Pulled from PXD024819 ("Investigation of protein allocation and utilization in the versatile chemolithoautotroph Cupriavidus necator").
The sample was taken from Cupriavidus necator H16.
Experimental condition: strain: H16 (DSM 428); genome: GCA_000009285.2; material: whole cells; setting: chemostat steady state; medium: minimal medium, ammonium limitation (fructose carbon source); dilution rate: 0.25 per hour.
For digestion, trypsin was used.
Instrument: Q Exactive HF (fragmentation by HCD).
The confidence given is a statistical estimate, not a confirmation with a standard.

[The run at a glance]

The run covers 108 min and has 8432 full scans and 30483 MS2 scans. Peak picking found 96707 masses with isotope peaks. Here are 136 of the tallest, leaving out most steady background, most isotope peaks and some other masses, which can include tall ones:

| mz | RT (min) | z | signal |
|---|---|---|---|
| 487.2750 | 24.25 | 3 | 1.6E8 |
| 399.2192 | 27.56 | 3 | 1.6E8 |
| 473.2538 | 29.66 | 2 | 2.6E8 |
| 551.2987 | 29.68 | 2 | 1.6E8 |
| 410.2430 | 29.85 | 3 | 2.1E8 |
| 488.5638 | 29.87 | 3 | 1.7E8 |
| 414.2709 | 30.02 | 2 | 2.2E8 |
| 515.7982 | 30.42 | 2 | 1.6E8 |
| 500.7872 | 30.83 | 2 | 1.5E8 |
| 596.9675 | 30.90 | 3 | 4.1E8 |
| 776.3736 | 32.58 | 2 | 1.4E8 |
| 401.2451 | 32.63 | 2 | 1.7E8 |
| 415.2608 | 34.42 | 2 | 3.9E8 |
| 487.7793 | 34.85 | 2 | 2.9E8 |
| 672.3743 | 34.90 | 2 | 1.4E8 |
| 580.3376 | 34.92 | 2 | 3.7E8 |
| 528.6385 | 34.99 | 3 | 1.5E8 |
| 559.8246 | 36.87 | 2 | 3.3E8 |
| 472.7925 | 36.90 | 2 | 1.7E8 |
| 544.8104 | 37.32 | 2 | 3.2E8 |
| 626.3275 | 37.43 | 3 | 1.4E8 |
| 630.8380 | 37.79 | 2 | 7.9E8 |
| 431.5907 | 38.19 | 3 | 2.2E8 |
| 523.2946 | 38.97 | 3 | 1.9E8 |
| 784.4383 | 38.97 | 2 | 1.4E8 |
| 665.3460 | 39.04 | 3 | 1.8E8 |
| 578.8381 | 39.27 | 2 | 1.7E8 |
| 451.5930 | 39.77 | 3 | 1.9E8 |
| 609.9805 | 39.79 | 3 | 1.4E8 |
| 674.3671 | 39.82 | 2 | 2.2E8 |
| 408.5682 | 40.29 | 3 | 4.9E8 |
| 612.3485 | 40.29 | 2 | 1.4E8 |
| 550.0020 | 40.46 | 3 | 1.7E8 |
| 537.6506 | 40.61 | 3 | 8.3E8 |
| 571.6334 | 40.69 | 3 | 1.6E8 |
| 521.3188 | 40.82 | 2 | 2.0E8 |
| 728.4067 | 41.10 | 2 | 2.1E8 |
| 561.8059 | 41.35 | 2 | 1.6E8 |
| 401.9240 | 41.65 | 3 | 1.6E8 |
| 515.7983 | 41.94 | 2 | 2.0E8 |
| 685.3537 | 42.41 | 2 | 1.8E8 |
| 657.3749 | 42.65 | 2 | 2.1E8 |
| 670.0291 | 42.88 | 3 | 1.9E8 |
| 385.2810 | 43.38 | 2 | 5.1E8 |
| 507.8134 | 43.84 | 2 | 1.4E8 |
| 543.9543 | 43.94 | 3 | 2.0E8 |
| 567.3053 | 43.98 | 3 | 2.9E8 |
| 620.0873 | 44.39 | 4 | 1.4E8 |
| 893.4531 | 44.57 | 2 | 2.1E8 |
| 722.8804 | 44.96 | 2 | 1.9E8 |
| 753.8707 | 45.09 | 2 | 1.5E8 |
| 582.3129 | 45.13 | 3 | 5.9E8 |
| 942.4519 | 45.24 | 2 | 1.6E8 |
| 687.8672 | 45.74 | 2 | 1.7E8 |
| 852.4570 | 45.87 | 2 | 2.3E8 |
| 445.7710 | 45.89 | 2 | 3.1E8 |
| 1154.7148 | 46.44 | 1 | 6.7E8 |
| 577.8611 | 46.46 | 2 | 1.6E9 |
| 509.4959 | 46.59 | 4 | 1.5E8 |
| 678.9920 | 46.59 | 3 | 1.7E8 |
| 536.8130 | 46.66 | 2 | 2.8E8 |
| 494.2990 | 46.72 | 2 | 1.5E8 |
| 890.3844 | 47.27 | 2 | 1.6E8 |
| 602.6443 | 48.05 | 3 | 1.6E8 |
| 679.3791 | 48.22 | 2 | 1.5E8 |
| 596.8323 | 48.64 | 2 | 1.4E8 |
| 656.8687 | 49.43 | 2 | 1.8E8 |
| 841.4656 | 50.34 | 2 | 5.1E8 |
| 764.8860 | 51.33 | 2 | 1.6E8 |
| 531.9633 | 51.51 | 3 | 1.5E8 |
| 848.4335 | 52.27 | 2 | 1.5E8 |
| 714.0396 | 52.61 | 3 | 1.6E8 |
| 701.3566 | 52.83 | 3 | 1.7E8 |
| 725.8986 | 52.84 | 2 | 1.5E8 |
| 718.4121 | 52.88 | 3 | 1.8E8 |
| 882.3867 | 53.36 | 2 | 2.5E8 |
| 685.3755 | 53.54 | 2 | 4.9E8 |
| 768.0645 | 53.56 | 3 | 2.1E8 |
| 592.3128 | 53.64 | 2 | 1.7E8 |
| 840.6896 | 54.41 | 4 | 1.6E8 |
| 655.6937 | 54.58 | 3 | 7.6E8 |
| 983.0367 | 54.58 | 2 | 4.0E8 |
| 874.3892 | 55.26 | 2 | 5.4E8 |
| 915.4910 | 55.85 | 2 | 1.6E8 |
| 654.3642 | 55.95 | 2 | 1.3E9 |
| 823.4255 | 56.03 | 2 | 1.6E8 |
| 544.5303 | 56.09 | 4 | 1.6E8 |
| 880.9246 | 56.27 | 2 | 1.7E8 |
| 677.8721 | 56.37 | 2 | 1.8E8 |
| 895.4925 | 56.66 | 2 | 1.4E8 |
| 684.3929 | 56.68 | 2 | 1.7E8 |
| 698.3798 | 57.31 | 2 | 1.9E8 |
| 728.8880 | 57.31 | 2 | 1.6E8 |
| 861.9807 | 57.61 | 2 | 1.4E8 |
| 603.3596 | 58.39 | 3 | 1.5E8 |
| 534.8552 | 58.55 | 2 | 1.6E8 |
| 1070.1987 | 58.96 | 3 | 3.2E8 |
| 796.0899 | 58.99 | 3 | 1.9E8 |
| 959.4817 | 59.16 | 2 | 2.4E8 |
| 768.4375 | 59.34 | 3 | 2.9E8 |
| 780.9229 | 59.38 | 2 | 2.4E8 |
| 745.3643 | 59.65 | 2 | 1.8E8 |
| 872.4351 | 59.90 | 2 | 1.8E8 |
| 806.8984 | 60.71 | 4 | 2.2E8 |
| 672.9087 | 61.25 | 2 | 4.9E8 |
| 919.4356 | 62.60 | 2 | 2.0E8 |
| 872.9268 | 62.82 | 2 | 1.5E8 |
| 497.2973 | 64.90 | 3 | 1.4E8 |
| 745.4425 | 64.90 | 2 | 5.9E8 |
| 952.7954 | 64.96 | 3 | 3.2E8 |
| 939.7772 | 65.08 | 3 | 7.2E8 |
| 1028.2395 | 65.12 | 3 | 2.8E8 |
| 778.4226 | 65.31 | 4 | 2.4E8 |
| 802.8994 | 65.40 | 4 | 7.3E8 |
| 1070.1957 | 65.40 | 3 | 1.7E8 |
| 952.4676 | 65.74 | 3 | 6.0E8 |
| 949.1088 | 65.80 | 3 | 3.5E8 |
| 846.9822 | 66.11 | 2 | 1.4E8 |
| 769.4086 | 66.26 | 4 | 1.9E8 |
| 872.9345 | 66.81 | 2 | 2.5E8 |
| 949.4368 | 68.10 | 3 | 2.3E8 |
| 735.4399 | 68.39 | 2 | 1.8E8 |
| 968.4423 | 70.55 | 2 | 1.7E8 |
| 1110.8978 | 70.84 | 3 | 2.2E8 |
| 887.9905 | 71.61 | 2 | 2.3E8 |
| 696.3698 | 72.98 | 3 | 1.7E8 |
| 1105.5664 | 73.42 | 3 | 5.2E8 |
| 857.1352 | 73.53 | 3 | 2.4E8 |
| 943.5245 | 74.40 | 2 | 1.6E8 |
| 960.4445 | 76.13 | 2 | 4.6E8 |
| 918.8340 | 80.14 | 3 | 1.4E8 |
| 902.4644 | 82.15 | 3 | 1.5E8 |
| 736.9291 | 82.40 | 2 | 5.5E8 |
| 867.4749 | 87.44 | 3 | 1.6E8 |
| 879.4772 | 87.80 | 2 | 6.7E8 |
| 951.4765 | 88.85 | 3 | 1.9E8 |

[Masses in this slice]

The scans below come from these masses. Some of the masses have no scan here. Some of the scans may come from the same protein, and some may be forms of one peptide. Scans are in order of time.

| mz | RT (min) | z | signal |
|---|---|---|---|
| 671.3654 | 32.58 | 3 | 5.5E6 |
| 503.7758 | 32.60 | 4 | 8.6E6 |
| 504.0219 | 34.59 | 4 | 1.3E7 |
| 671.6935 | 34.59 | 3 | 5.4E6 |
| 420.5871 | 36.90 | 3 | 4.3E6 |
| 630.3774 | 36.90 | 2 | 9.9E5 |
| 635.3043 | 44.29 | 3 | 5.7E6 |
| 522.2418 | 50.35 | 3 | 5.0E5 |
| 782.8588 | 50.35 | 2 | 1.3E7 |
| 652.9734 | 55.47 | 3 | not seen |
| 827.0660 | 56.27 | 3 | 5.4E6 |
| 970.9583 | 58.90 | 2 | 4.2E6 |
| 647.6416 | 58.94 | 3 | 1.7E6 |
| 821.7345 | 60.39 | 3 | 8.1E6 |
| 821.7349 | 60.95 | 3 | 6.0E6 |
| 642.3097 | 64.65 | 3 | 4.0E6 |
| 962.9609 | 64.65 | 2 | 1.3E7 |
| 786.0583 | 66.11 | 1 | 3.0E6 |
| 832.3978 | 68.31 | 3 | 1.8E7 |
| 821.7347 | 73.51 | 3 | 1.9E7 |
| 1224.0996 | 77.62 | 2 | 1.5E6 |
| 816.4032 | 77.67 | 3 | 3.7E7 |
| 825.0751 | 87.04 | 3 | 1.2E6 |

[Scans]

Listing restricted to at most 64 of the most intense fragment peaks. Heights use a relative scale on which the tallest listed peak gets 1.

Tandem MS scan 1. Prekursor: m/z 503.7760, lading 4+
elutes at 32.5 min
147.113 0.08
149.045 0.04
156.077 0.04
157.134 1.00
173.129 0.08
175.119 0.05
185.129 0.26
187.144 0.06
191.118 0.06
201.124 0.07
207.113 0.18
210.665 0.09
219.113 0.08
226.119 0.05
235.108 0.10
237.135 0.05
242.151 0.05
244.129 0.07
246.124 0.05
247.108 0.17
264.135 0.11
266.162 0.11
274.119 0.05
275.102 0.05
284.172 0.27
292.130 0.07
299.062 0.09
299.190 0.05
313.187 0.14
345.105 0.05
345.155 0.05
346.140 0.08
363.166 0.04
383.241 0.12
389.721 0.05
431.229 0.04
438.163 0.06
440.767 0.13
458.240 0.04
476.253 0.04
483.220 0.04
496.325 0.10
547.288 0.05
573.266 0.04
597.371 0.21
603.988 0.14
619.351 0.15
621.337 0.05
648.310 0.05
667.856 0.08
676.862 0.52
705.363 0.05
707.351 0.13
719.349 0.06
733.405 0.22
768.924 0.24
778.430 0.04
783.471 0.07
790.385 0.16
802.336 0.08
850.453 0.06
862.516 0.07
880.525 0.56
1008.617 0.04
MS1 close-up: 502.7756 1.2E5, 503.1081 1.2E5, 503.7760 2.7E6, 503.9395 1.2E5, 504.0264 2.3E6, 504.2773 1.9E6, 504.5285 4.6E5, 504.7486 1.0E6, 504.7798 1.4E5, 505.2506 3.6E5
Fragment ions: 147.113 = y(1); 157.134 = a(2); 173.129 = internal VT-28; 185.129 = b(2); 201.124 = internal VT; 207.113 = internal YA-28; 235.108 = internal YA; 237.135 = internal VH; 242.151 = internal IQ; 244.129 = internal DK; 264.135 = internal QY-28; 266.162 = y(2)-18; 284.172 = y(2); 292.130 = internal QY; 299.190 = y(5)^2+; 313.187 = b(3); 345.105 = internal DND; 363.166 = internal QYA; 383.241 = y(3); 440.767 = y(8)^2+; 458.240 = b(4)-18; 476.253 = b(4); 496.325 = y(4); 547.288 = b(5); 597.371 = y(5); 619.351 = y(11)^2+; 667.856 = y(12)-18^2+; 676.862 = y(12)^2+; 733.405 = y(13)^2+; 768.924 = y(14)^2+; 783.471 = y(7); 850.453 = y(15)^2+; 862.516 = y(8)-18; 880.525 = y(8); 1008.617 = y(9)
Possible peptides:
1. AIQYAIDNDKPSVTLVHK: 0.99
Protein: Isocitrate dehydrogenase [NADP] (icd1, Q0K790)

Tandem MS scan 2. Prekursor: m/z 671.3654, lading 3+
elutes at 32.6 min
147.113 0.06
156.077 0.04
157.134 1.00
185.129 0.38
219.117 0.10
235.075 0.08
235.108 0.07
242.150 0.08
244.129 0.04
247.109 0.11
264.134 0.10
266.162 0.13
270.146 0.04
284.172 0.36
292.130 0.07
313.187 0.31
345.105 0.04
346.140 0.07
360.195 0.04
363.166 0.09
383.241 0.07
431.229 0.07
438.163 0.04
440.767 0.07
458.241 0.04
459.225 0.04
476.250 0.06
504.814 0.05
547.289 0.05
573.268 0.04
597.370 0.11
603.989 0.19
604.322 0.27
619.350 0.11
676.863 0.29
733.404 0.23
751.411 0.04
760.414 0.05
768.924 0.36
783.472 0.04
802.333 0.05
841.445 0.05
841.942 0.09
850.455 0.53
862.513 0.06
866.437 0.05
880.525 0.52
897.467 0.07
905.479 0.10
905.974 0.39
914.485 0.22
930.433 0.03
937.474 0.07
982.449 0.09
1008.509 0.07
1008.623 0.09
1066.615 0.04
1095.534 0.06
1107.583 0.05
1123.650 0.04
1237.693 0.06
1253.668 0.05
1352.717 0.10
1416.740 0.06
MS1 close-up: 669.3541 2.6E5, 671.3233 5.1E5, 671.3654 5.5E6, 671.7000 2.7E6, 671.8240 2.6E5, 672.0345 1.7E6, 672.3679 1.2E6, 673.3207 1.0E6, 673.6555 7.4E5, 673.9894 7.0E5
Same neutral mass as scan 1, in a different charge state and at about the same time. Shared peaks include scan 1's y(8), y(8)^2+, y(9), y(11)^2+, y(12)^2+, y(13)^2+, y(14)^2+ and y(15)^2+.
Fragment ions: 147.113 = y(1); 157.134 = a(2); 185.129 = b(2); 235.108 = internal YA; 242.150 = internal IQ; 244.129 = internal DK; 264.134 = internal QY-28; 266.162 = y(2)-18; 284.172 = y(2); 292.130 = internal QY; 313.187 = b(3); 345.105 = internal DND; 363.166 = internal QYA; 383.241 = y(3); 440.767 = y(8)^2+; 458.241 = b(4)-18; 459.225 = b(4)-17; 476.250 = b(4); 504.814 = y(9)^2+; 547.289 = b(5); 597.370 = y(5); 619.350 = y(11)^2+; 676.863 = y(12)^2+; 733.404 = y(13)^2+; 760.414 = y(14)-17^2+; 768.924 = y(14)^2+; 783.472 = y(7); 841.445 = y(15)-18^2+; 841.942 = y(15)-17^2+; 850.455 = y(15)^2+; 862.513 = y(8)-18; 880.525 = y(8); 905.479 = y(16)-18^2+; 905.974 = y(16)-17^2+; 914.485 = y(16)^2+; 1008.623 = y(9); 1123.650 = y(10); 1237.693 = y(11); 1352.717 = y(12)
Possible peptides:
1. AIQYAIDNDKPSVTLVHK: 0.99
Protein: Isocitrate dehydrogenase [NADP] (icd1, Q0K790)

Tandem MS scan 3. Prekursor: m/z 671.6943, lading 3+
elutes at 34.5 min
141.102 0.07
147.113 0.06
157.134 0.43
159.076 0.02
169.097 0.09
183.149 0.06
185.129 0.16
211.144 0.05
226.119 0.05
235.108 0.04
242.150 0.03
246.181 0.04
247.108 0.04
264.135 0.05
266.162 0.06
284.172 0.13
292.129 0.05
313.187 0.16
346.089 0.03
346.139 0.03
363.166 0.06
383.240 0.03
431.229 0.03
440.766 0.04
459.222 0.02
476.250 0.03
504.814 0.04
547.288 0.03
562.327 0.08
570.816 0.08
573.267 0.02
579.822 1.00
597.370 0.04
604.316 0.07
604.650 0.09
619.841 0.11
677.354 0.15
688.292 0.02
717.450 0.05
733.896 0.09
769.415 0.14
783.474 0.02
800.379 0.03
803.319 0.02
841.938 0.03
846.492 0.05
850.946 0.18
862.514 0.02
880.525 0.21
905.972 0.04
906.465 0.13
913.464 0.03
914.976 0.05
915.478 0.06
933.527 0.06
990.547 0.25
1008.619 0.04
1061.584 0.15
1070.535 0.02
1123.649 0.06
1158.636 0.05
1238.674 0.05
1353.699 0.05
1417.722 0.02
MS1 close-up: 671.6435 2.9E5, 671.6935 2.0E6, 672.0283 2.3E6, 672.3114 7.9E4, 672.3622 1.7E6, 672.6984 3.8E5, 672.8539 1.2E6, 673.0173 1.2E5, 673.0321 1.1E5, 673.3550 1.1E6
Relative to scan 1, the neutral mass is about 0.99 Da heavier. Recurring here: scan 1's y(1), y(2), y(3), y(5), y(7), y(8), y(8)^2+ and y(9). Shifted by that mass, divided by the ion's charge: that scan's y(11)^2+ to 619.841, y(12)^2+ to 677.354, y(13)^2+ to 733.896, y(14)^2+ to 769.415, y(15)^2+ to 850.946.
Fragment ions: 147.113 = y(1); 157.134 = a(2); 185.129 = b(2); 235.108 = internal YA; 242.150 = internal IQ; 264.135 = internal QY-28; 266.162 = y(2)-18; 284.172 = y(2); 292.129 = internal QY; 313.187 = b(3); 346.089 = internal DN(deam)D; 363.166 = internal QYA; 383.240 = y(3); 440.766 = y(8)^2+; 459.222 = b(4)-17; 476.250 = b(4); 504.814 = y(9)^2+; 547.288 = b(5); 562.327 = y(10)^2+; 597.370 = y(5); 619.841 = y(11)^2+; 677.354 = y(12)^2+; 733.896 = y(13)^2+; 769.415 = y(14)^2+; 783.474 = y(7); 841.938 = y(15)-18^2+; 850.946 = y(15)^2+; 862.514 = y(8)-18; 880.525 = y(8); 905.972 = y(16)-18^2+; 906.465 = y(16)-17^2+; 914.976 = y(16)^2+; 915.478 = y(16)^2+ iso1; 1008.619 = y(9); 1123.649 = y(10); 1238.674 = y(11); 1353.699 = y(12)
Possible peptides:
1. AIQYAIDN(deam)DKPSVTLVHK: 0.99
Protein: Isocitrate dehydrogenase [NADP] (icd1, Q0K790)

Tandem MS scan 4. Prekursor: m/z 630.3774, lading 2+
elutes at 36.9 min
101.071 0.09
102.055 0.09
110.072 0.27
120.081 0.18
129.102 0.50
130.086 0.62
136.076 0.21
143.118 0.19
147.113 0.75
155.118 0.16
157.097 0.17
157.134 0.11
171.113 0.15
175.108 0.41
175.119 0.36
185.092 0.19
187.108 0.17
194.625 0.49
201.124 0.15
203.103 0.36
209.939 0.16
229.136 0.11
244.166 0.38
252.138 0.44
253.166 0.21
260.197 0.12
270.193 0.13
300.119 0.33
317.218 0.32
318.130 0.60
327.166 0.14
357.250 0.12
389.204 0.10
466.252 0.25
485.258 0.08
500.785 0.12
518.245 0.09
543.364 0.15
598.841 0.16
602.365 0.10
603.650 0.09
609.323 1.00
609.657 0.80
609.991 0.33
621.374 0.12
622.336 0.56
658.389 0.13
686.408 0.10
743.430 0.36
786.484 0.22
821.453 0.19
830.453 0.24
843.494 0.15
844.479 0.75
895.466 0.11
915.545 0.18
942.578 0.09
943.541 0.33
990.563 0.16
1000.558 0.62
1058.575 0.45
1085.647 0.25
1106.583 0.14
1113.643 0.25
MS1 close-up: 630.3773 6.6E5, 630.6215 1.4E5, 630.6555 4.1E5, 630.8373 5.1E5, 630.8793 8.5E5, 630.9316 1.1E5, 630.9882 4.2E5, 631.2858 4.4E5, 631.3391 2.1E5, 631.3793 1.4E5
Fragment ions: 120.081 = imm. F; 129.102 = y(1)-18; 130.086 = y(1)-17; 147.113 = y(1); 253.166 = b(2)-17; 260.197 = y(2); 270.193 = b(2); 317.218 = y(3); 500.785 = b(10)^2+; 621.374 = parent-18^2+; 830.453 = b(8); 843.494 = y(9); 915.545 = a(9); 943.541 = b(9); 990.563 = y(10); 1000.558 = b(10); 1085.647 = a(11); 1113.643 = b(11)
Possible peptides:
1. IRFPATSGIGIK: 0.99
Protein: Isocitrate dehydrogenase [NADP] (icd1, Q0K790)

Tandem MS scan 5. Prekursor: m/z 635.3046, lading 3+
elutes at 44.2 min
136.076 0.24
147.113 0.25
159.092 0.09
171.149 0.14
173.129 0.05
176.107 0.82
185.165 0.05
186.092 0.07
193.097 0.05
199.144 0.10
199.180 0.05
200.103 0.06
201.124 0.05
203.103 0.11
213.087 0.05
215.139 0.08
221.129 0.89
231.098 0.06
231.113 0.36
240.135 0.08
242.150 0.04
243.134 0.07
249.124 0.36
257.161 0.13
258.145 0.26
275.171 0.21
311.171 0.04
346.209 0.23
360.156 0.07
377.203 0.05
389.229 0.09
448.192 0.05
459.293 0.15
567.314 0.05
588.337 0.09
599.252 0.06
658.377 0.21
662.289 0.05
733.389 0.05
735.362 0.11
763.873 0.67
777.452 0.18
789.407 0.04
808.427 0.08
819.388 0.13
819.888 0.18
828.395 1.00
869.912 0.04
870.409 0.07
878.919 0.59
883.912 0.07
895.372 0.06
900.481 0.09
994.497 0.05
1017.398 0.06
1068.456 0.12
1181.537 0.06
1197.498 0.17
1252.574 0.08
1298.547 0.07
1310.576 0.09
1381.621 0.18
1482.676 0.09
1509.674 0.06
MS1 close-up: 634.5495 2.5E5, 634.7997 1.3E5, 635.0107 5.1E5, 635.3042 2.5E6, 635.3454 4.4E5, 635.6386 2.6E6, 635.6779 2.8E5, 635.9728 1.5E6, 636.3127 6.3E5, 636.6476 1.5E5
Fragment ions: 136.076 = imm. Y; 147.113 = y(1); 159.092 = imm. W; 200.103 = internal AQ; 203.103 = internal TE-28; 213.087 = internal TE-18; 215.139 = internal EL-28; 221.129 = a(2); 231.098 = internal TE; 231.113 = b(2)-18; 243.134 = internal EL; 249.124 = b(2); 257.161 = y(2)-18; 258.145 = y(2)-17; 275.171 = y(2); 346.209 = y(3); 360.156 = b(3)-18; 459.293 = y(4); 588.337 = y(5); 733.389 = y(6)-18; 735.362 = y(12)^2+; 763.873 = y(13)^2+; 808.427 = y(7); 819.388 = y(14)-18^2+; 819.888 = y(14)-17^2+; 828.395 = y(14)^2+; 869.912 = y(15)-18^2+; 870.409 = y(15)-18^2+ iso1; 878.919 = y(15)^2+; 994.497 = y(8)
Possible peptides:
1. FTEGGFRDWGYELAQK: 0.99
Protein: Isocitrate dehydrogenase [NADP] (icd1, Q0K790)

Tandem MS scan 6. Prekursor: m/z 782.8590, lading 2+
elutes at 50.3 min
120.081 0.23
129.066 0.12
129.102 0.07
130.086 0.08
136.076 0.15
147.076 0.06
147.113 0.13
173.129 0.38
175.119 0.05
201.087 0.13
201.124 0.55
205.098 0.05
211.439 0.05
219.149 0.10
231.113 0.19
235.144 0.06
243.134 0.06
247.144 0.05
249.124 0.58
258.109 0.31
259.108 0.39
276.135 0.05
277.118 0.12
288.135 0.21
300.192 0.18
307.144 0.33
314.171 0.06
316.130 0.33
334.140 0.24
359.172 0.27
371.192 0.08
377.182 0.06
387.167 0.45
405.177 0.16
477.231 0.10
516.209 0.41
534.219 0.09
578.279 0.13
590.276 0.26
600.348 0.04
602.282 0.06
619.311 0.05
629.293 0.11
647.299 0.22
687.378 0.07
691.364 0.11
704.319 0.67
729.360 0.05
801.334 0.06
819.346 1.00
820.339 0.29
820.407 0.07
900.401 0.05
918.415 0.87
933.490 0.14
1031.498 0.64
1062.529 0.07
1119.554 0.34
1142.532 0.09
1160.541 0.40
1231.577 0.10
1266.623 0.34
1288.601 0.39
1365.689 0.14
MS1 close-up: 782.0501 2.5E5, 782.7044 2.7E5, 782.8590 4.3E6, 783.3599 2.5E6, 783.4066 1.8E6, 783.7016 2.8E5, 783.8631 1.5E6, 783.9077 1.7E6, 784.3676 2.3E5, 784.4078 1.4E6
Fragment ions: 120.081 = imm. F; 129.066 = internal GA; 129.102 = y(1)-18; 130.086 = y(1)-17; 147.113 = y(1); 201.087 = internal AE; 205.098 = internal FG; 243.134 = internal EL; 249.124 = a(2); 258.109 = internal GAE; 259.108 = b(2)-18; 276.135 = internal FGA; 277.118 = b(2); 307.144 = y(2); 314.171 = internal AEL; 316.130 = b(3)-18; 334.140 = b(3); 371.192 = internal GAEL; 377.182 = a(4); 387.167 = b(4)-18; 405.177 = b(4); 516.209 = b(5)-18; 534.219 = b(5); 590.276 = y(4); 619.311 = a(6); 629.293 = b(6)-18; 647.299 = b(6); 704.319 = y(6); 801.334 = y(7)-18; 819.346 = y(7); 918.415 = b(9); 1031.498 = y(9); 1142.532 = y(10)-18; 1160.541 = y(10); 1231.577 = y(11); 1288.601 = y(12)
Possible peptides:
1. EFGAELVDGGPWC(cam)K: 0.99
Protein: Isocitrate dehydrogenase [NADP] (icd1, Q0K790)
Likely co-fragmented peptide: TVVFGEIELTGTDGK, charge 2, m/z 783.41; its peaks: 201.124 = b(2); 300.192 = b(3); 477.231 = y(5); 578.279 = y(6); 691.364 = y(7); 820.407 = y(8); 933.490 = y(9); 1062.529 = y(10); 1119.554 = y(11); 1266.623 = y(12); 1365.689 = y(13)

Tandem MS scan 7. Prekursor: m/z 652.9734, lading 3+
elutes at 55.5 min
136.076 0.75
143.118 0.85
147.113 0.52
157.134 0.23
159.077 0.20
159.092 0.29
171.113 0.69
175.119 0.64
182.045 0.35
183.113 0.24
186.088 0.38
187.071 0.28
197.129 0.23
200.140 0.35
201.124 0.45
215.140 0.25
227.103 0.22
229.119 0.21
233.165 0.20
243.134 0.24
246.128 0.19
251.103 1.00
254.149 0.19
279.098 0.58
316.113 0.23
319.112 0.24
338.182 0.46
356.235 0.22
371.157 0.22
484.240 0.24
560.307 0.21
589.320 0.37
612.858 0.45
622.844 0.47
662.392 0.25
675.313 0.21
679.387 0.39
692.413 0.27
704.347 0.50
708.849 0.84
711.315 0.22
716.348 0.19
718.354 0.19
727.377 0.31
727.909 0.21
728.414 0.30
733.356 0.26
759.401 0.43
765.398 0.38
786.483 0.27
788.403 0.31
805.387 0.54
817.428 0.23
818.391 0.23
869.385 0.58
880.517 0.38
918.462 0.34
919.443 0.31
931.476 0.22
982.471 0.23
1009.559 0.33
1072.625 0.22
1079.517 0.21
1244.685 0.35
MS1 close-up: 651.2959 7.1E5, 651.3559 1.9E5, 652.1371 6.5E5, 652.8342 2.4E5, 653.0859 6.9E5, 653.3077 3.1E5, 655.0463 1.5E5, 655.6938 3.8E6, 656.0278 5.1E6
Fragment ions: 136.076 = imm. Y; 175.119 = y(1); 251.103 = a(2); 279.098 = b(2); 711.315 = y(5); 718.354 = y(6)-64; 733.356 = y(13)^2+; 805.387 = y(7)-64; 869.385 = y(7); 982.471 = y(8)
Possible peptides:
1. DYVNPGSEILSAEM(ox)M(ox)LR: 0.90
Protein: Isocitrate dehydrogenase [NADP] (icd1, Q0K790)
Likely co-fragmented peptide: LSHYTGERPIFDLFNIDAEIEK, charge 4, m/z 652.58; its peaks: 147.113 = y(1); 201.124 = b(2); 338.182 = b(3); 589.320 = y(5); 704.347 = y(6); 817.428 = y(7); 931.476 = y(8)

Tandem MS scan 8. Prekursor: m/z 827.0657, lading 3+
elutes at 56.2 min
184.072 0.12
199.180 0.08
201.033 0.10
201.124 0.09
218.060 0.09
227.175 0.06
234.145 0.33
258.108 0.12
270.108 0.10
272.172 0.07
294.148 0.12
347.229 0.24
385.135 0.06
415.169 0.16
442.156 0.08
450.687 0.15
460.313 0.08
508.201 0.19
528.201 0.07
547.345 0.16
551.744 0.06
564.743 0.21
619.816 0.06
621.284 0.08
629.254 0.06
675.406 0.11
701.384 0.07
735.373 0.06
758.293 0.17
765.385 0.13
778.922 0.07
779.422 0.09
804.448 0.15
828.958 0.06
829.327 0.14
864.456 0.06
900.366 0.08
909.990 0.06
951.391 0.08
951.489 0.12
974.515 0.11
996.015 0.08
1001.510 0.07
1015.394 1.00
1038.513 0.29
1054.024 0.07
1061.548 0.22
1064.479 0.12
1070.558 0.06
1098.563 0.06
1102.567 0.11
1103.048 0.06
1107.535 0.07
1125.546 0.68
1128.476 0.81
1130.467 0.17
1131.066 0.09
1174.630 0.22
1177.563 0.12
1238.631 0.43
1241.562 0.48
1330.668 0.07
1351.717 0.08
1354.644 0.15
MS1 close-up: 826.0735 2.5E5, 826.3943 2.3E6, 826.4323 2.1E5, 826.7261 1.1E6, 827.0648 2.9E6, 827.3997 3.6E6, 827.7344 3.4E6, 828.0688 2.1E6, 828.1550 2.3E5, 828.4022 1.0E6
Fragment ions: 199.180 = internal LI-28; 201.124 = internal IS; 227.175 = internal LI; 234.145 = y(2); 258.108 = internal EQ; 347.229 = y(3); 415.169 = b(7)^2+; 450.687 = b(8)^2+; 460.313 = y(4); 508.201 = b(9)^2+; 528.201 = b(4); 547.345 = y(5); 564.743 = b(10)^2+; 619.816 = y(11)^2+; 621.284 = b(11)^2+; 629.254 = b(5); 675.406 = y(6); 758.293 = b(6); 804.448 = y(7); 829.327 = b(7); 900.366 = b(8); 951.391 = b(9)-64; 951.489 = y(8); 974.515 = y(9)-64; 1015.394 = b(9); 1038.513 = y(9); 1061.548 = y(10)-64; 1064.479 = b(10)-64; 1107.535 = y(10)-18; 1125.546 = y(10); 1128.476 = b(10); 1174.630 = y(11)-64; 1177.563 = b(11)-64; 1238.631 = y(11); 1241.562 = b(11); 1351.717 = y(12); 1354.644 = b(12)
Possible peptides:
1. HM(ox)GWTEAADLIISSM(ox)EQSILSK: 0.99
Protein: Isocitrate dehydrogenase [NADP] (icd1, Q0K790)

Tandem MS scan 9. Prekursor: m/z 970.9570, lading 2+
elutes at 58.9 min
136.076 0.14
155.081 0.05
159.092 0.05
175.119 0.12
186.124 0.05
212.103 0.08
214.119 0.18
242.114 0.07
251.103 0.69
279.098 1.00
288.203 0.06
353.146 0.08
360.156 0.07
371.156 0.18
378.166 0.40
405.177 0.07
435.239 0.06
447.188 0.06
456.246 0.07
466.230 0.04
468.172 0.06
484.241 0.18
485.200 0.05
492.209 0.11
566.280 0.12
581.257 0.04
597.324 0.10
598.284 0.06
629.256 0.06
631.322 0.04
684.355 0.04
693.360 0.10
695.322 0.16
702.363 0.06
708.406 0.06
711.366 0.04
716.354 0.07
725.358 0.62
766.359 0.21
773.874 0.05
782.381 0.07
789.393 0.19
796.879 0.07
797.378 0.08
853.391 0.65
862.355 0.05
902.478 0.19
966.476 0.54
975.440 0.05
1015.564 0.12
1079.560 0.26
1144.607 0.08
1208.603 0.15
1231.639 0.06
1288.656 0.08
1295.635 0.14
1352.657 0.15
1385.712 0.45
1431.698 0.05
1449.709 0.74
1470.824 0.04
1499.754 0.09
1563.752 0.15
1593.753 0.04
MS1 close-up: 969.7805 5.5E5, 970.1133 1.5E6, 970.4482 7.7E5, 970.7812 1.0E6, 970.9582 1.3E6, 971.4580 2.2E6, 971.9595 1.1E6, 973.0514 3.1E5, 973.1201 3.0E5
Against scan 7, this peptide measures about 16.00 Da lighter. Shared peaks include scan 7's b(2) and y(1). Moved by the same mass, divided by the ion's charge: scan 7's y(5) to 695.322, y(7) to 853.391, y(8) to 966.476, y(13)^2+ to 725.358.
Fragment ions: 136.076 = imm. Y; 155.081 = internal PG; 175.119 = y(1); 186.124 = internal VN-28; 212.103 = internal NP; 214.119 = internal VN; 242.114 = internal PGS; 251.103 = a(2); 279.098 = b(2); 288.203 = y(2); 360.156 = b(3)-18; 371.156 = internal PGSE; 378.166 = b(3); 435.239 = y(3); 484.241 = internal PGSEI; 492.209 = b(4); 566.280 = y(4); 597.324 = internal PGSEIL; 629.256 = b(6)-17; 631.322 = y(5)-64; 693.360 = y(13)-64^2+; 695.322 = y(5); 702.363 = y(6)-64; 716.354 = y(13)-18^2+; 725.358 = y(13)^2+; 766.359 = y(6); 782.381 = y(14)^2+; 789.393 = y(7)-64; 853.391 = y(7); 862.355 = b(8); 902.478 = y(8)-64; 966.476 = y(8); 975.440 = b(9); 1015.564 = y(9)-64; 1079.560 = y(9); 1144.607 = y(10)-64; 1208.603 = y(10); 1231.639 = y(11)-64; 1288.656 = y(12)-64; 1295.635 = y(11); 1352.657 = y(12); 1385.712 = y(13)-64; 1431.698 = y(13)-18; 1449.709 = y(13); 1499.754 = y(14)-64; 1563.752 = y(14)
Possible peptides:
1. DYVNPGSEILSAEMM(ox)LR: 0.95
Protein: Isocitrate dehydrogenase [NADP] (icd1, Q0K790)

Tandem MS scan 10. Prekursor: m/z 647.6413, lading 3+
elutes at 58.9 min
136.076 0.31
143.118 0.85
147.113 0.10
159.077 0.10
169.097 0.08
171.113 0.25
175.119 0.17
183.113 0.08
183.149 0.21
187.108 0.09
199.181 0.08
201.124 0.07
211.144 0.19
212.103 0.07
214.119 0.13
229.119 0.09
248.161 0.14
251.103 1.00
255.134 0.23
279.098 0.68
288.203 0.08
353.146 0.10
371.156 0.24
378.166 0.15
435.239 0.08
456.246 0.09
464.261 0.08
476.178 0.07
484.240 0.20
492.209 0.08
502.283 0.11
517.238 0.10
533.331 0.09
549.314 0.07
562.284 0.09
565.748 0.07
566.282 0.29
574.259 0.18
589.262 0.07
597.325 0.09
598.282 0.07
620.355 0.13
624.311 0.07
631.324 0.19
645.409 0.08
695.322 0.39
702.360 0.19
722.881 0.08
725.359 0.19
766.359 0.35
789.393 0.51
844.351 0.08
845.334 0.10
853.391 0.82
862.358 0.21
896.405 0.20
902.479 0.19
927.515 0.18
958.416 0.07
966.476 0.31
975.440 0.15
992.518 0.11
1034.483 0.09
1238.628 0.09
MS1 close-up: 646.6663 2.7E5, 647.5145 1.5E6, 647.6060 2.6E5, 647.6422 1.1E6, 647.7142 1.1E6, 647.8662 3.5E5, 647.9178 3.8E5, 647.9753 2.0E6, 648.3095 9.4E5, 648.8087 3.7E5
Same neutral mass as scan 9, at another charge and at about the same time. Shared peaks include scan 9's y(2), y(3), y(4), y(5), y(6), y(7), y(8) and y(13)^2+.
Fragment ions: 136.076 = imm. Y; 159.077 = internal SA; 175.119 = y(1); 183.113 = internal LS-18; 201.124 = internal LS; 212.103 = internal NP; 214.119 = internal VN; 251.103 = a(2); 279.098 = b(2); 288.203 = y(2); 371.156 = internal PGSE; 378.166 = b(3); 435.239 = y(3); 484.240 = internal PGSEI; 492.209 = b(4); 502.283 = y(4)-64; 566.282 = y(4); 589.262 = b(5); 597.325 = internal PGSEIL; 631.324 = y(5)-64; 695.322 = y(5); 702.360 = y(6)-64; 725.359 = y(13)^2+; 766.359 = y(6); 789.393 = y(7)-64; 844.351 = b(8)-18; 845.334 = b(8)-17; 853.391 = y(7); 862.358 = b(8); 902.479 = y(8)-64; 958.416 = b(9)-17; 966.476 = y(8); 975.440 = b(9)
Possible peptides:
1. DYVNPGSEILSAEMM(ox)LR: 0.95
Protein: Isocitrate dehydrogenase [NADP] (icd1, Q0K790)

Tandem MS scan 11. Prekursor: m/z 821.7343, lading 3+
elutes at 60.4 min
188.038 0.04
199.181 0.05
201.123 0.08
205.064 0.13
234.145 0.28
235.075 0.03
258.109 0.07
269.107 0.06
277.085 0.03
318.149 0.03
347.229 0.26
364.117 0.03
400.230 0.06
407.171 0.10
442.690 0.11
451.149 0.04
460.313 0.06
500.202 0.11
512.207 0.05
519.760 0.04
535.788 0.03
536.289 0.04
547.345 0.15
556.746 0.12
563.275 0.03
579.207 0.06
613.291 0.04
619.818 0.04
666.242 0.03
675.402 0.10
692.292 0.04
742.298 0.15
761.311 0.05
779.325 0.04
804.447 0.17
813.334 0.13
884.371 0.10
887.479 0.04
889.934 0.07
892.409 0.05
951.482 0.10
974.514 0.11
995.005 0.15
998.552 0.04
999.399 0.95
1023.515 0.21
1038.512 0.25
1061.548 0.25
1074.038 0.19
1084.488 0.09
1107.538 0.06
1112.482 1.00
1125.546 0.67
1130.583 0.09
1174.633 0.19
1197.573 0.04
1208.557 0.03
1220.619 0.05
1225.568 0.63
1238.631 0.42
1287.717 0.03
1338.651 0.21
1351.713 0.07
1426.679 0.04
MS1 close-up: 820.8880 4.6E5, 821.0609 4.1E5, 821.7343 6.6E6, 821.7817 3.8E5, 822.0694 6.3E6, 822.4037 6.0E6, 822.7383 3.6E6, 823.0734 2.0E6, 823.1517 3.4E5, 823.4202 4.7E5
Relative to scan 8, the neutral mass is about 15.99 Da lighter. The peaks in common include that scan's y(6), y(7), y(8), y(9), y(10), y(11), y(11)^2+ and y(12). Moved by the same mass, divided by the ion's charge: that scan's b(4) to 512.207, b(6) to 742.298, b(7) to 813.334, b(7)^2+ to 407.171, b(8) to 884.371.
Fragment ions: 201.123 = internal IS; 234.145 = y(2); 235.075 = internal SM(ox); 258.109 = internal EQ; 269.107 = b(2); 277.085 = internal M(ox)E; 347.229 = y(3); 364.117 = internal SM(ox)E; 407.171 = b(7)^2+; 442.690 = b(8)^2+; 451.149 = internal SSM(ox)E; 460.313 = y(4); 500.202 = b(9)^2+; 512.207 = b(4); 519.760 = y(9)^2+; 547.345 = y(5); 556.746 = b(10)^2+; 563.275 = y(10)^2+; 613.291 = b(11)^2+; 619.818 = y(11)^2+; 675.402 = y(6); 742.298 = b(6); 804.447 = y(7); 813.334 = b(7); 884.371 = b(8); 887.479 = y(8)-64; 951.482 = y(8); 974.514 = y(9)-64; 999.399 = b(9); 1038.512 = y(9); 1061.548 = y(10)-64; 1084.488 = a(10); 1107.538 = y(10)-18; 1112.482 = b(10); 1125.546 = y(10); 1174.633 = y(11)-64; 1197.573 = a(11); 1220.619 = y(11)-18; 1225.568 = b(11); 1238.631 = y(11); 1287.717 = y(12)-64; 1338.651 = b(12); 1351.713 = y(12)
Possible peptides:
1. HMGWTEAADLIISSM(ox)EQSILSK: 0.99
Protein: Isocitrate dehydrogenase [NADP] (icd1, Q0K790)

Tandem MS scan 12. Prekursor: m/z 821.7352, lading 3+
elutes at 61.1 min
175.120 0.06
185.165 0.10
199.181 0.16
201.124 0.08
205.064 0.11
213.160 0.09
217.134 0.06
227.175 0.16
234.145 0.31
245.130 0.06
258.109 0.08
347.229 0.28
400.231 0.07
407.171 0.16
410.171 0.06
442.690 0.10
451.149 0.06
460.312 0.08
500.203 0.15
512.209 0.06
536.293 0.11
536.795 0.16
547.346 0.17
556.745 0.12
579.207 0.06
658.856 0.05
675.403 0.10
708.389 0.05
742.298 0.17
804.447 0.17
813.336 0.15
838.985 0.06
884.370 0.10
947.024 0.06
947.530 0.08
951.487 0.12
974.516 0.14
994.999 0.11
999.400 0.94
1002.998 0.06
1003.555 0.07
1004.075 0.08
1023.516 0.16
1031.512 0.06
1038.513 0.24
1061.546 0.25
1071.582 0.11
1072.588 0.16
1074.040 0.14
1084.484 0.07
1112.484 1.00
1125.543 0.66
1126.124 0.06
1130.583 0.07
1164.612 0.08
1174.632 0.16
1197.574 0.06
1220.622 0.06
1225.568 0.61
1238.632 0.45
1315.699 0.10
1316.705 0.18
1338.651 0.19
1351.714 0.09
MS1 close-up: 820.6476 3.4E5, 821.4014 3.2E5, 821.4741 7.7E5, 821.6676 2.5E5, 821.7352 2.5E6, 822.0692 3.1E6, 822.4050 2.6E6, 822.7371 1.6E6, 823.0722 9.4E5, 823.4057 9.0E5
Same precursor as scan 11. Shared peaks include scan 11's y(5), y(6), y(7), y(8), y(9), y(10), y(11) and y(12).
Fragment ions: 199.181 = internal LI-28; 201.124 = internal IS; 227.175 = internal LI; 234.145 = y(2); 258.109 = internal EQ; 347.229 = y(3); 407.171 = b(7)^2+; 442.690 = b(8)^2+; 451.149 = internal SSM(ox)E; 460.312 = y(4); 500.203 = b(9)^2+; 512.209 = b(4); 547.346 = y(5); 556.745 = b(10)^2+; 675.403 = y(6); 742.298 = b(6); 804.447 = y(7); 813.336 = b(7); 884.370 = b(8); 951.487 = y(8); 974.516 = y(9)-64; 999.400 = b(9); 1038.513 = y(9); 1061.546 = y(10)-64; 1084.484 = a(10); 1112.484 = b(10); 1125.543 = y(10); 1174.632 = y(11)-64; 1197.574 = a(11); 1220.622 = y(11)-18; 1225.568 = b(11); 1238.632 = y(11); 1338.651 = b(12); 1351.714 = y(12)
Possible peptides:
1. HMGWTEAADLIISSM(ox)EQSILSK: 0.99
Protein: Isocitrate dehydrogenase [NADP] (icd1, Q0K790)

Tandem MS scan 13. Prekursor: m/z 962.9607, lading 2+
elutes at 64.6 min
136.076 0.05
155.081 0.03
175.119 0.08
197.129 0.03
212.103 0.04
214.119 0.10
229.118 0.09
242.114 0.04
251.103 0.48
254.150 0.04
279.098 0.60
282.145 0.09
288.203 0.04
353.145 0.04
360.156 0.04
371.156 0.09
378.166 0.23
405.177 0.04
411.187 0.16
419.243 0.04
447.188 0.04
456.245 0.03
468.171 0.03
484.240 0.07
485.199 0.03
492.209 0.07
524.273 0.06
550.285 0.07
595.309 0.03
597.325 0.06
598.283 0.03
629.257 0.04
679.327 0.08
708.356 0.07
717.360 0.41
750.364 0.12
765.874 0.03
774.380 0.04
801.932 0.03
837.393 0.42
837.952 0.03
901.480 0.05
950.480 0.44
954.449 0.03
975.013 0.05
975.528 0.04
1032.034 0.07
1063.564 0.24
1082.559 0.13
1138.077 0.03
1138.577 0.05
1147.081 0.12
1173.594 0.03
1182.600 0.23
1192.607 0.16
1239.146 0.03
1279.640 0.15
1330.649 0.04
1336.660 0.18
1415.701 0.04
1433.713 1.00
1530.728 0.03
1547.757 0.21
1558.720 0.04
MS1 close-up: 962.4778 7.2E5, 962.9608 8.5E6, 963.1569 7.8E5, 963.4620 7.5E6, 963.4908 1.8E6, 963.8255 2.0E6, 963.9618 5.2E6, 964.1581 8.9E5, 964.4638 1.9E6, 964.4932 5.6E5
Relative to scan 9, this peptide measures about 15.99 Da lighter. Recurring here: that scan's b(2), b(3), b(4), y(1) and y(2). Shifted by that mass: that scan's y(3) to 419.243, y(4) to 550.285, y(5) to 679.327, y(6) to 750.364, y(7) to 837.393.
Fragment ions: 136.076 = imm. Y; 155.081 = internal PG; 175.119 = y(1); 212.103 = internal NP; 214.119 = internal VN; 242.114 = internal PGS; 251.103 = a(2); 279.098 = b(2); 288.203 = y(2); 360.156 = b(3)-18; 371.156 = internal PGSE; 378.166 = b(3); 419.243 = y(3); 484.240 = internal PGSEI; 492.209 = b(4); 550.285 = y(4); 597.325 = internal PGSEIL; 629.257 = b(6)-17; 679.327 = y(5); 708.356 = y(13)-18^2+; 717.360 = y(13)^2+; 750.364 = y(6); 765.874 = y(14)-17^2+; 774.380 = y(14)^2+; 837.393 = y(7); 950.480 = y(8); 954.449 = parent-17^2+; 1063.564 = y(9); 1192.607 = y(10); 1279.640 = y(11); 1336.660 = y(12); 1415.701 = y(13)-18; 1433.713 = y(13); 1530.728 = y(14)-17; 1547.757 = y(14)
Possible peptides:
1. DYVNPGSEILSAEMMLR: 0.99
Protein: Isocitrate dehydrogenase [NADP] (icd1, Q0K790)

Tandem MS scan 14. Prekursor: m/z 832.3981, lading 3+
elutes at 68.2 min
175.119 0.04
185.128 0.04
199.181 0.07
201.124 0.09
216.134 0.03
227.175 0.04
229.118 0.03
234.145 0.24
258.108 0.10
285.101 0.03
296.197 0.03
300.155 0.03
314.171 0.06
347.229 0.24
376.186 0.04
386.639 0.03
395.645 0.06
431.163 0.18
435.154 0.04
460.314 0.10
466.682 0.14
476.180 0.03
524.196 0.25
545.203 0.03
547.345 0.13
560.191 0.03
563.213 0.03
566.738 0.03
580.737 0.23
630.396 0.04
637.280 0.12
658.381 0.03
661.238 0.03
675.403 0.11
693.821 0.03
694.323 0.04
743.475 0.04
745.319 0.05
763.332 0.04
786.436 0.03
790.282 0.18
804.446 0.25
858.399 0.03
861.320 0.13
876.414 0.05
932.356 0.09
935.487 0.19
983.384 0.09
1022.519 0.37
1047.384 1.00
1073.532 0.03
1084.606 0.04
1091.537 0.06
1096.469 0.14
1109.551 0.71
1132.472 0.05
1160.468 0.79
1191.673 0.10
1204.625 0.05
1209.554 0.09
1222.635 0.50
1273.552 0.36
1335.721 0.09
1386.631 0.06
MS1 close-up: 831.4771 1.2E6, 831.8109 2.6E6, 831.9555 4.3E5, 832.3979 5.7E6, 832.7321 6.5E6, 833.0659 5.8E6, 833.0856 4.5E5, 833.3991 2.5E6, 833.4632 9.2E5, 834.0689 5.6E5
Relative to scan 8, this peptide measures about 16.00 Da heavier. Recurring here: scan 8's y(2), y(3), y(4), y(5), y(6) and y(7).
Fragment ions: 199.181 = internal LI-28; 201.124 = internal IS; 216.134 = y(2)-18; 227.175 = internal LI; 229.118 = internal DL; 234.145 = y(2); 258.108 = internal EQ; 285.101 = b(2); 300.155 = internal ADL; 347.229 = y(3); 386.639 = b(6)-18^2+; 395.645 = b(6)^2+; 431.163 = b(7)^2+; 435.154 = internal SSME; 460.314 = y(4); 466.682 = b(8)^2+; 476.180 = internal SMEQ; 524.196 = b(9)^2+; 547.345 = y(5); 560.191 = b(4); 580.737 = b(10)^2+; 637.280 = b(11)^2+; 658.381 = y(6)-17; 661.238 = b(5); 675.403 = y(6); 693.821 = b(12)^2+; 694.323 = b(12)^2+ iso1; 786.436 = y(7)-18; 790.282 = b(6); 804.446 = y(7); 861.320 = b(7); 932.356 = b(8); 935.487 = y(8); 983.384 = b(9)-64; 1022.519 = y(9); 1047.384 = b(9); 1091.537 = y(10)-18; 1096.469 = b(10)-64; 1109.551 = y(10); 1132.472 = a(10); 1160.468 = b(10); 1204.625 = y(11)-18; 1209.554 = b(11)-64; 1222.635 = y(11); 1273.552 = b(11); 1335.721 = y(12); 1386.631 = b(12)
Possible peptides:
1. HM(ox)GW(diox)TEAADLIISSMEQSILSK: 0.85
Protein: Isocitrate dehydrogenase [NADP] (icd1, Q0K790)

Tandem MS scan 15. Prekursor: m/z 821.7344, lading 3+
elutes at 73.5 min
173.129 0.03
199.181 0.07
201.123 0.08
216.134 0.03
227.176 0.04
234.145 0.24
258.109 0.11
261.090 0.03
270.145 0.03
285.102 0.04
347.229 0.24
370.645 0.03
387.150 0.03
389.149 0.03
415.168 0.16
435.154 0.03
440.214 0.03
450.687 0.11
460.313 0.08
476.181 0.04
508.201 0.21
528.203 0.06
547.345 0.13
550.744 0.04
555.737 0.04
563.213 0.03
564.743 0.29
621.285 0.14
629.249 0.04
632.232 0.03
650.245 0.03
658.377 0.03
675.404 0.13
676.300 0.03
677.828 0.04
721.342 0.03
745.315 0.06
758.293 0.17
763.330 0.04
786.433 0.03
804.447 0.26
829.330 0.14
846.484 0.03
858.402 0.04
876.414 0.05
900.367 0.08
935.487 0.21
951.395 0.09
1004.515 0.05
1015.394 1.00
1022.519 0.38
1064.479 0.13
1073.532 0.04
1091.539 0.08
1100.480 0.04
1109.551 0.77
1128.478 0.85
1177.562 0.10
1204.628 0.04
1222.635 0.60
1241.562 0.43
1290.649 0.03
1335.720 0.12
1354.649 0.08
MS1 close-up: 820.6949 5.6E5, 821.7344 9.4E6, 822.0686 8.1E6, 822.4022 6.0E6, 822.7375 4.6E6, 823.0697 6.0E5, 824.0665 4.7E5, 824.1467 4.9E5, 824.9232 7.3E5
Same precursor as scan 11, but 13 min later. A modification may sit on another residue here, which would move the fragments between the two sites. Recurring here: scan 11's y(2), y(3), y(4), y(5), y(6) and y(7).
Fragment ions: 173.129 = internal IS-28; 199.181 = internal LI-28; 201.123 = internal IS; 216.134 = y(2)-18; 227.176 = internal LI; 234.145 = y(2); 258.109 = internal EQ; 261.090 = internal ME; 285.102 = b(2); 347.229 = y(3); 370.645 = b(6)-18^2+; 387.150 = internal EAAD; 389.149 = internal MEQ; 415.168 = b(7)^2+; 435.154 = internal SSME; 450.687 = b(8)^2+; 460.313 = y(4); 476.181 = internal SMEQ; 508.201 = b(9)^2+; 528.203 = b(4); 547.345 = y(5); 555.737 = b(10)-18^2+; 564.743 = b(10)^2+; 621.285 = b(11)^2+; 629.249 = b(5); 658.377 = y(6)-17; 675.404 = y(6); 677.828 = b(12)^2+; 721.342 = b(13)^2+; 758.293 = b(6); 786.433 = y(7)-18; 804.447 = y(7); 829.330 = b(7); 900.367 = b(8); 935.487 = y(8); 951.395 = b(9)-64; 1004.515 = y(9)-18; 1015.394 = b(9); 1022.519 = y(9); 1064.479 = b(10)-64; 1091.539 = y(10)-18; 1100.480 = a(10); 1109.551 = y(10); 1128.478 = b(10); 1177.562 = b(11)-64; 1204.628 = y(11)-18; 1222.635 = y(11); 1241.562 = b(11); 1290.649 = b(12)-64; 1335.720 = y(12); 1354.649 = b(12)
Possible peptides:
1. HM(ox)GWTEAADLIISSMEQSILSK: 0.99
Protein: Isocitrate dehydrogenase [NADP] (icd1, Q0K790)

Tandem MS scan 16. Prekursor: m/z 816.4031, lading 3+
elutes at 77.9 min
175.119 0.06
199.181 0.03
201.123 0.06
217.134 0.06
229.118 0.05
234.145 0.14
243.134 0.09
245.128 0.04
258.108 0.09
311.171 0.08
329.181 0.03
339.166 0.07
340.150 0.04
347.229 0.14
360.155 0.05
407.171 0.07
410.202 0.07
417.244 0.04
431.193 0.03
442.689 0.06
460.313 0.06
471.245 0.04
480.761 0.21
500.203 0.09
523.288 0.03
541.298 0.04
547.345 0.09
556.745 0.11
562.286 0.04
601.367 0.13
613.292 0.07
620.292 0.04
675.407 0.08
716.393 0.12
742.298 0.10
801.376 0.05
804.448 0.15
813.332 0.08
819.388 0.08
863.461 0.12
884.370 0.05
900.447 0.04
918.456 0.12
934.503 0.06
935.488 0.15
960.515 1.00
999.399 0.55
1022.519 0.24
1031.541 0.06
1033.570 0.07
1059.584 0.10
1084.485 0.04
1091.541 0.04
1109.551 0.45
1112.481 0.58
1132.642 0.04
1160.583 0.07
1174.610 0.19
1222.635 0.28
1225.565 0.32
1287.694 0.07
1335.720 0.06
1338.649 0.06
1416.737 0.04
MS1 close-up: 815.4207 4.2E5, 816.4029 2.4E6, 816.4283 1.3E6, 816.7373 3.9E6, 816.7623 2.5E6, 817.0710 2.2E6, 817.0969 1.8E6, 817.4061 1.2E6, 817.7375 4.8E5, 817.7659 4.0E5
Compared with scan 11, this peptide measures about 15.99 Da lighter. Shared peaks include that scan's b(11)^2+, b(12), y(2), y(3), y(4), y(5), y(6) and y(7). Shifted by that mass: that scan's y(8) to 935.488, y(9) to 1022.519, y(10) to 1109.551, y(11) to 1222.635, y(12) to 1335.720.
Fragment ions: 201.123 = internal IS; 229.118 = internal DL; 234.145 = y(2); 311.171 = internal QSI-18; 329.181 = internal QSI; 347.229 = y(3); 407.171 = b(7)^2+; 442.689 = b(8)^2+; 460.313 = y(4); 500.203 = b(9)^2+; 547.345 = y(5); 556.745 = b(10)^2+; 613.292 = b(11)^2+; 675.407 = y(6); 716.393 = y(13)-17^2+; 742.298 = b(6); 804.448 = y(7); 813.332 = b(7); 884.370 = b(8); 918.456 = y(8)-17; 935.488 = y(8); 999.399 = b(9); 1022.519 = y(9); 1084.485 = a(10); 1091.541 = y(10)-18; 1109.551 = y(10); 1112.481 = b(10); 1222.635 = y(11); 1225.565 = b(11); 1335.720 = y(12); 1338.649 = b(12)
Possible peptides:
1. HMGWTEAADLIISSMEQSILSK: 0.99
Protein: Isocitrate dehydrogenase [NADP] (icd1, Q0K790)
Likely co-fragmented peptide: EAGVAIDYVLEIDVPFDAIIER, charge 3, m/z 816.43; its peaks: 175.119 = y(1); 258.108 = b(3); 417.244 = y(3); 541.298 = b(6); 601.367 = y(5); 819.388 = b(8); 863.461 = y(7); 960.515 = y(8); 1031.541 = b(10); 1059.584 = y(9); 1160.583 = b(11); 1174.610 = y(10); 1287.694 = y(11); 1416.737 = y(12)

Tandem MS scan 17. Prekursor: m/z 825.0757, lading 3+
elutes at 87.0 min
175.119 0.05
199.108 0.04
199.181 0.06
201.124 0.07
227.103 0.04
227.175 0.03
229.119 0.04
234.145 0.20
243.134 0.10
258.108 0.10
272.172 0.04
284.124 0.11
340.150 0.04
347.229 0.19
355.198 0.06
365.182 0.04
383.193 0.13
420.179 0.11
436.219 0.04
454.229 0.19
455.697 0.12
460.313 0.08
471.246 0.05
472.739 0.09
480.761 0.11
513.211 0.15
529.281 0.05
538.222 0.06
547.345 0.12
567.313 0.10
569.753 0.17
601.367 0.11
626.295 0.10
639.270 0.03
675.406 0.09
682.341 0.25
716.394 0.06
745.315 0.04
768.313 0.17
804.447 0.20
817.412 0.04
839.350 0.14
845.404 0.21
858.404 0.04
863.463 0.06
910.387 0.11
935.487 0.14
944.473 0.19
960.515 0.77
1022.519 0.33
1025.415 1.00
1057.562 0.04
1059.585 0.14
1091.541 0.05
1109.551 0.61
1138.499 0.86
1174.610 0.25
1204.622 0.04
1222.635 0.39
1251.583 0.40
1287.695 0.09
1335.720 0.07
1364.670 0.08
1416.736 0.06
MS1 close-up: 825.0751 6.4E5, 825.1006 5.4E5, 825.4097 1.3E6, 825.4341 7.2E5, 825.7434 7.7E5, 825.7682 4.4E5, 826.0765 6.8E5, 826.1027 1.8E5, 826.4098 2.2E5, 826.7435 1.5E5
Compared with scan 16, the neutral mass is about 26.02 Da heavier. Recurring here: that scan's y(5), y(6), y(7), y(8), y(9), y(10), y(11) and y(12). Shifted by that mass, divided by the ion's charge: scan 16's b(6) to 768.313, b(7) to 839.350, b(7)^2+ to 420.179, b(8) to 910.387, b(8)^2+ to 455.697.
Fragment ions: 199.181 = internal LI-28; 201.124 = internal IS; 227.175 = internal LI; 229.119 = internal DL; 234.145 = y(2); 258.108 = internal EQ; 347.229 = y(3); 420.179 = b(7)^2+; 455.697 = b(8)^2+; 460.313 = y(4); 513.211 = b(9)^2+; 538.222 = b(4); 547.345 = y(5); 569.753 = b(10)^2+; 626.295 = b(11)^2+; 639.270 = b(5); 675.406 = y(6); 716.394 = y(13)-17^2+; 768.313 = b(6); 804.447 = y(7); 839.350 = b(7); 910.387 = b(8); 935.487 = y(8); 1022.519 = y(9); 1025.415 = b(9); 1091.541 = y(10)-18; 1109.551 = y(10); 1138.499 = b(10); 1204.622 = y(11)-18; 1222.635 = y(11); 1251.583 = b(11); 1335.720 = y(12); 1364.670 = b(12)
Possible peptides:
1. (+26)-HMGWTEAADLIISSMEQSILSK: 0.60
Protein: Isocitrate dehydrogenase [NADP] (icd1, Q0K790), if the peptide is right

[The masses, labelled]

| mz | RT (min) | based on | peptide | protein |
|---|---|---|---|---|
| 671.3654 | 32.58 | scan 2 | AIQYAIDNDKPSVTLVHK | icd1 |
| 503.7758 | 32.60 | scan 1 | AIQYAIDNDKPSVTLVHK | icd1 |
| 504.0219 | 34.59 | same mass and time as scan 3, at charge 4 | AIQYAIDN(deam)DKPSVTLVHK | icd1 |
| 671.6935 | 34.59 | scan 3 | AIQYAIDN(deam)DKPSVTLVHK | icd1 |
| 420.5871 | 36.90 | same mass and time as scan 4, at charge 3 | IRFPATSGIGIK | icd1 |
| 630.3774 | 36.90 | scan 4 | IRFPATSGIGIK | icd1 |
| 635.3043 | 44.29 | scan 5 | FTEGGFRDWGYELAQK | icd1 |
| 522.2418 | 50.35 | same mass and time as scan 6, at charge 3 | EFGAELVDGGPWC(cam)K | icd1 |
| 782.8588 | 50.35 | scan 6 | EFGAELVDGGPWC(cam)K | icd1 |
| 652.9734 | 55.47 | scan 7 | DYVNPGSEILSAEM(ox)M(ox)LR | icd1 |
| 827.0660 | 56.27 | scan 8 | HM(ox)GWTEAADLIISSM(ox)EQSILSK | icd1 |
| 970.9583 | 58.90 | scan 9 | DYVNPGSEILSAEMM(ox)LR | icd1 |
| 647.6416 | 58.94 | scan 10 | DYVNPGSEILSAEMM(ox)LR | icd1 |
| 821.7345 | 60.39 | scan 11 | HMGWTEAADLIISSM(ox)EQSILSK | icd1 |
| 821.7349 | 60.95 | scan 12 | HMGWTEAADLIISSM(ox)EQSILSK | icd1 |
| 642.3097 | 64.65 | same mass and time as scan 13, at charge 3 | DYVNPGSEILSAEMMLR | icd1 |
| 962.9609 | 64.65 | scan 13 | DYVNPGSEILSAEMMLR | icd1 |
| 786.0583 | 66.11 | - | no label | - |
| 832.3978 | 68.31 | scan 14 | HM(ox)GW(diox)TEAADLIISSMEQSILSK | icd1 |
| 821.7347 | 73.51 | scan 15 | HM(ox)GWTEAADLIISSMEQSILSK | icd1 |
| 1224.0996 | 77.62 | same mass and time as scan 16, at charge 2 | HMGWTEAADLIISSMEQSILSK | icd1 |
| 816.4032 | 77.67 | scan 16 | HMGWTEAADLIISSMEQSILSK | icd1 |
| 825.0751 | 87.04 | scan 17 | (+26)-HMGWTEAADLIISSMEQSILSK (uncertain) | icd1, if the peptide is right |

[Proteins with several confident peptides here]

- Scans 1, 2, 3, 4, 5, 6, 7, 8, 9, 10, 11, 12, 13, 14, 15 and 16: 6 peptides of Isocitrate dehydrogenase [NADP] (icd1, Q0K790). These scans cover residues 188-199, 213-230, 236-265 and 349-387 of its 416 residues. Scan 17 may belong here too.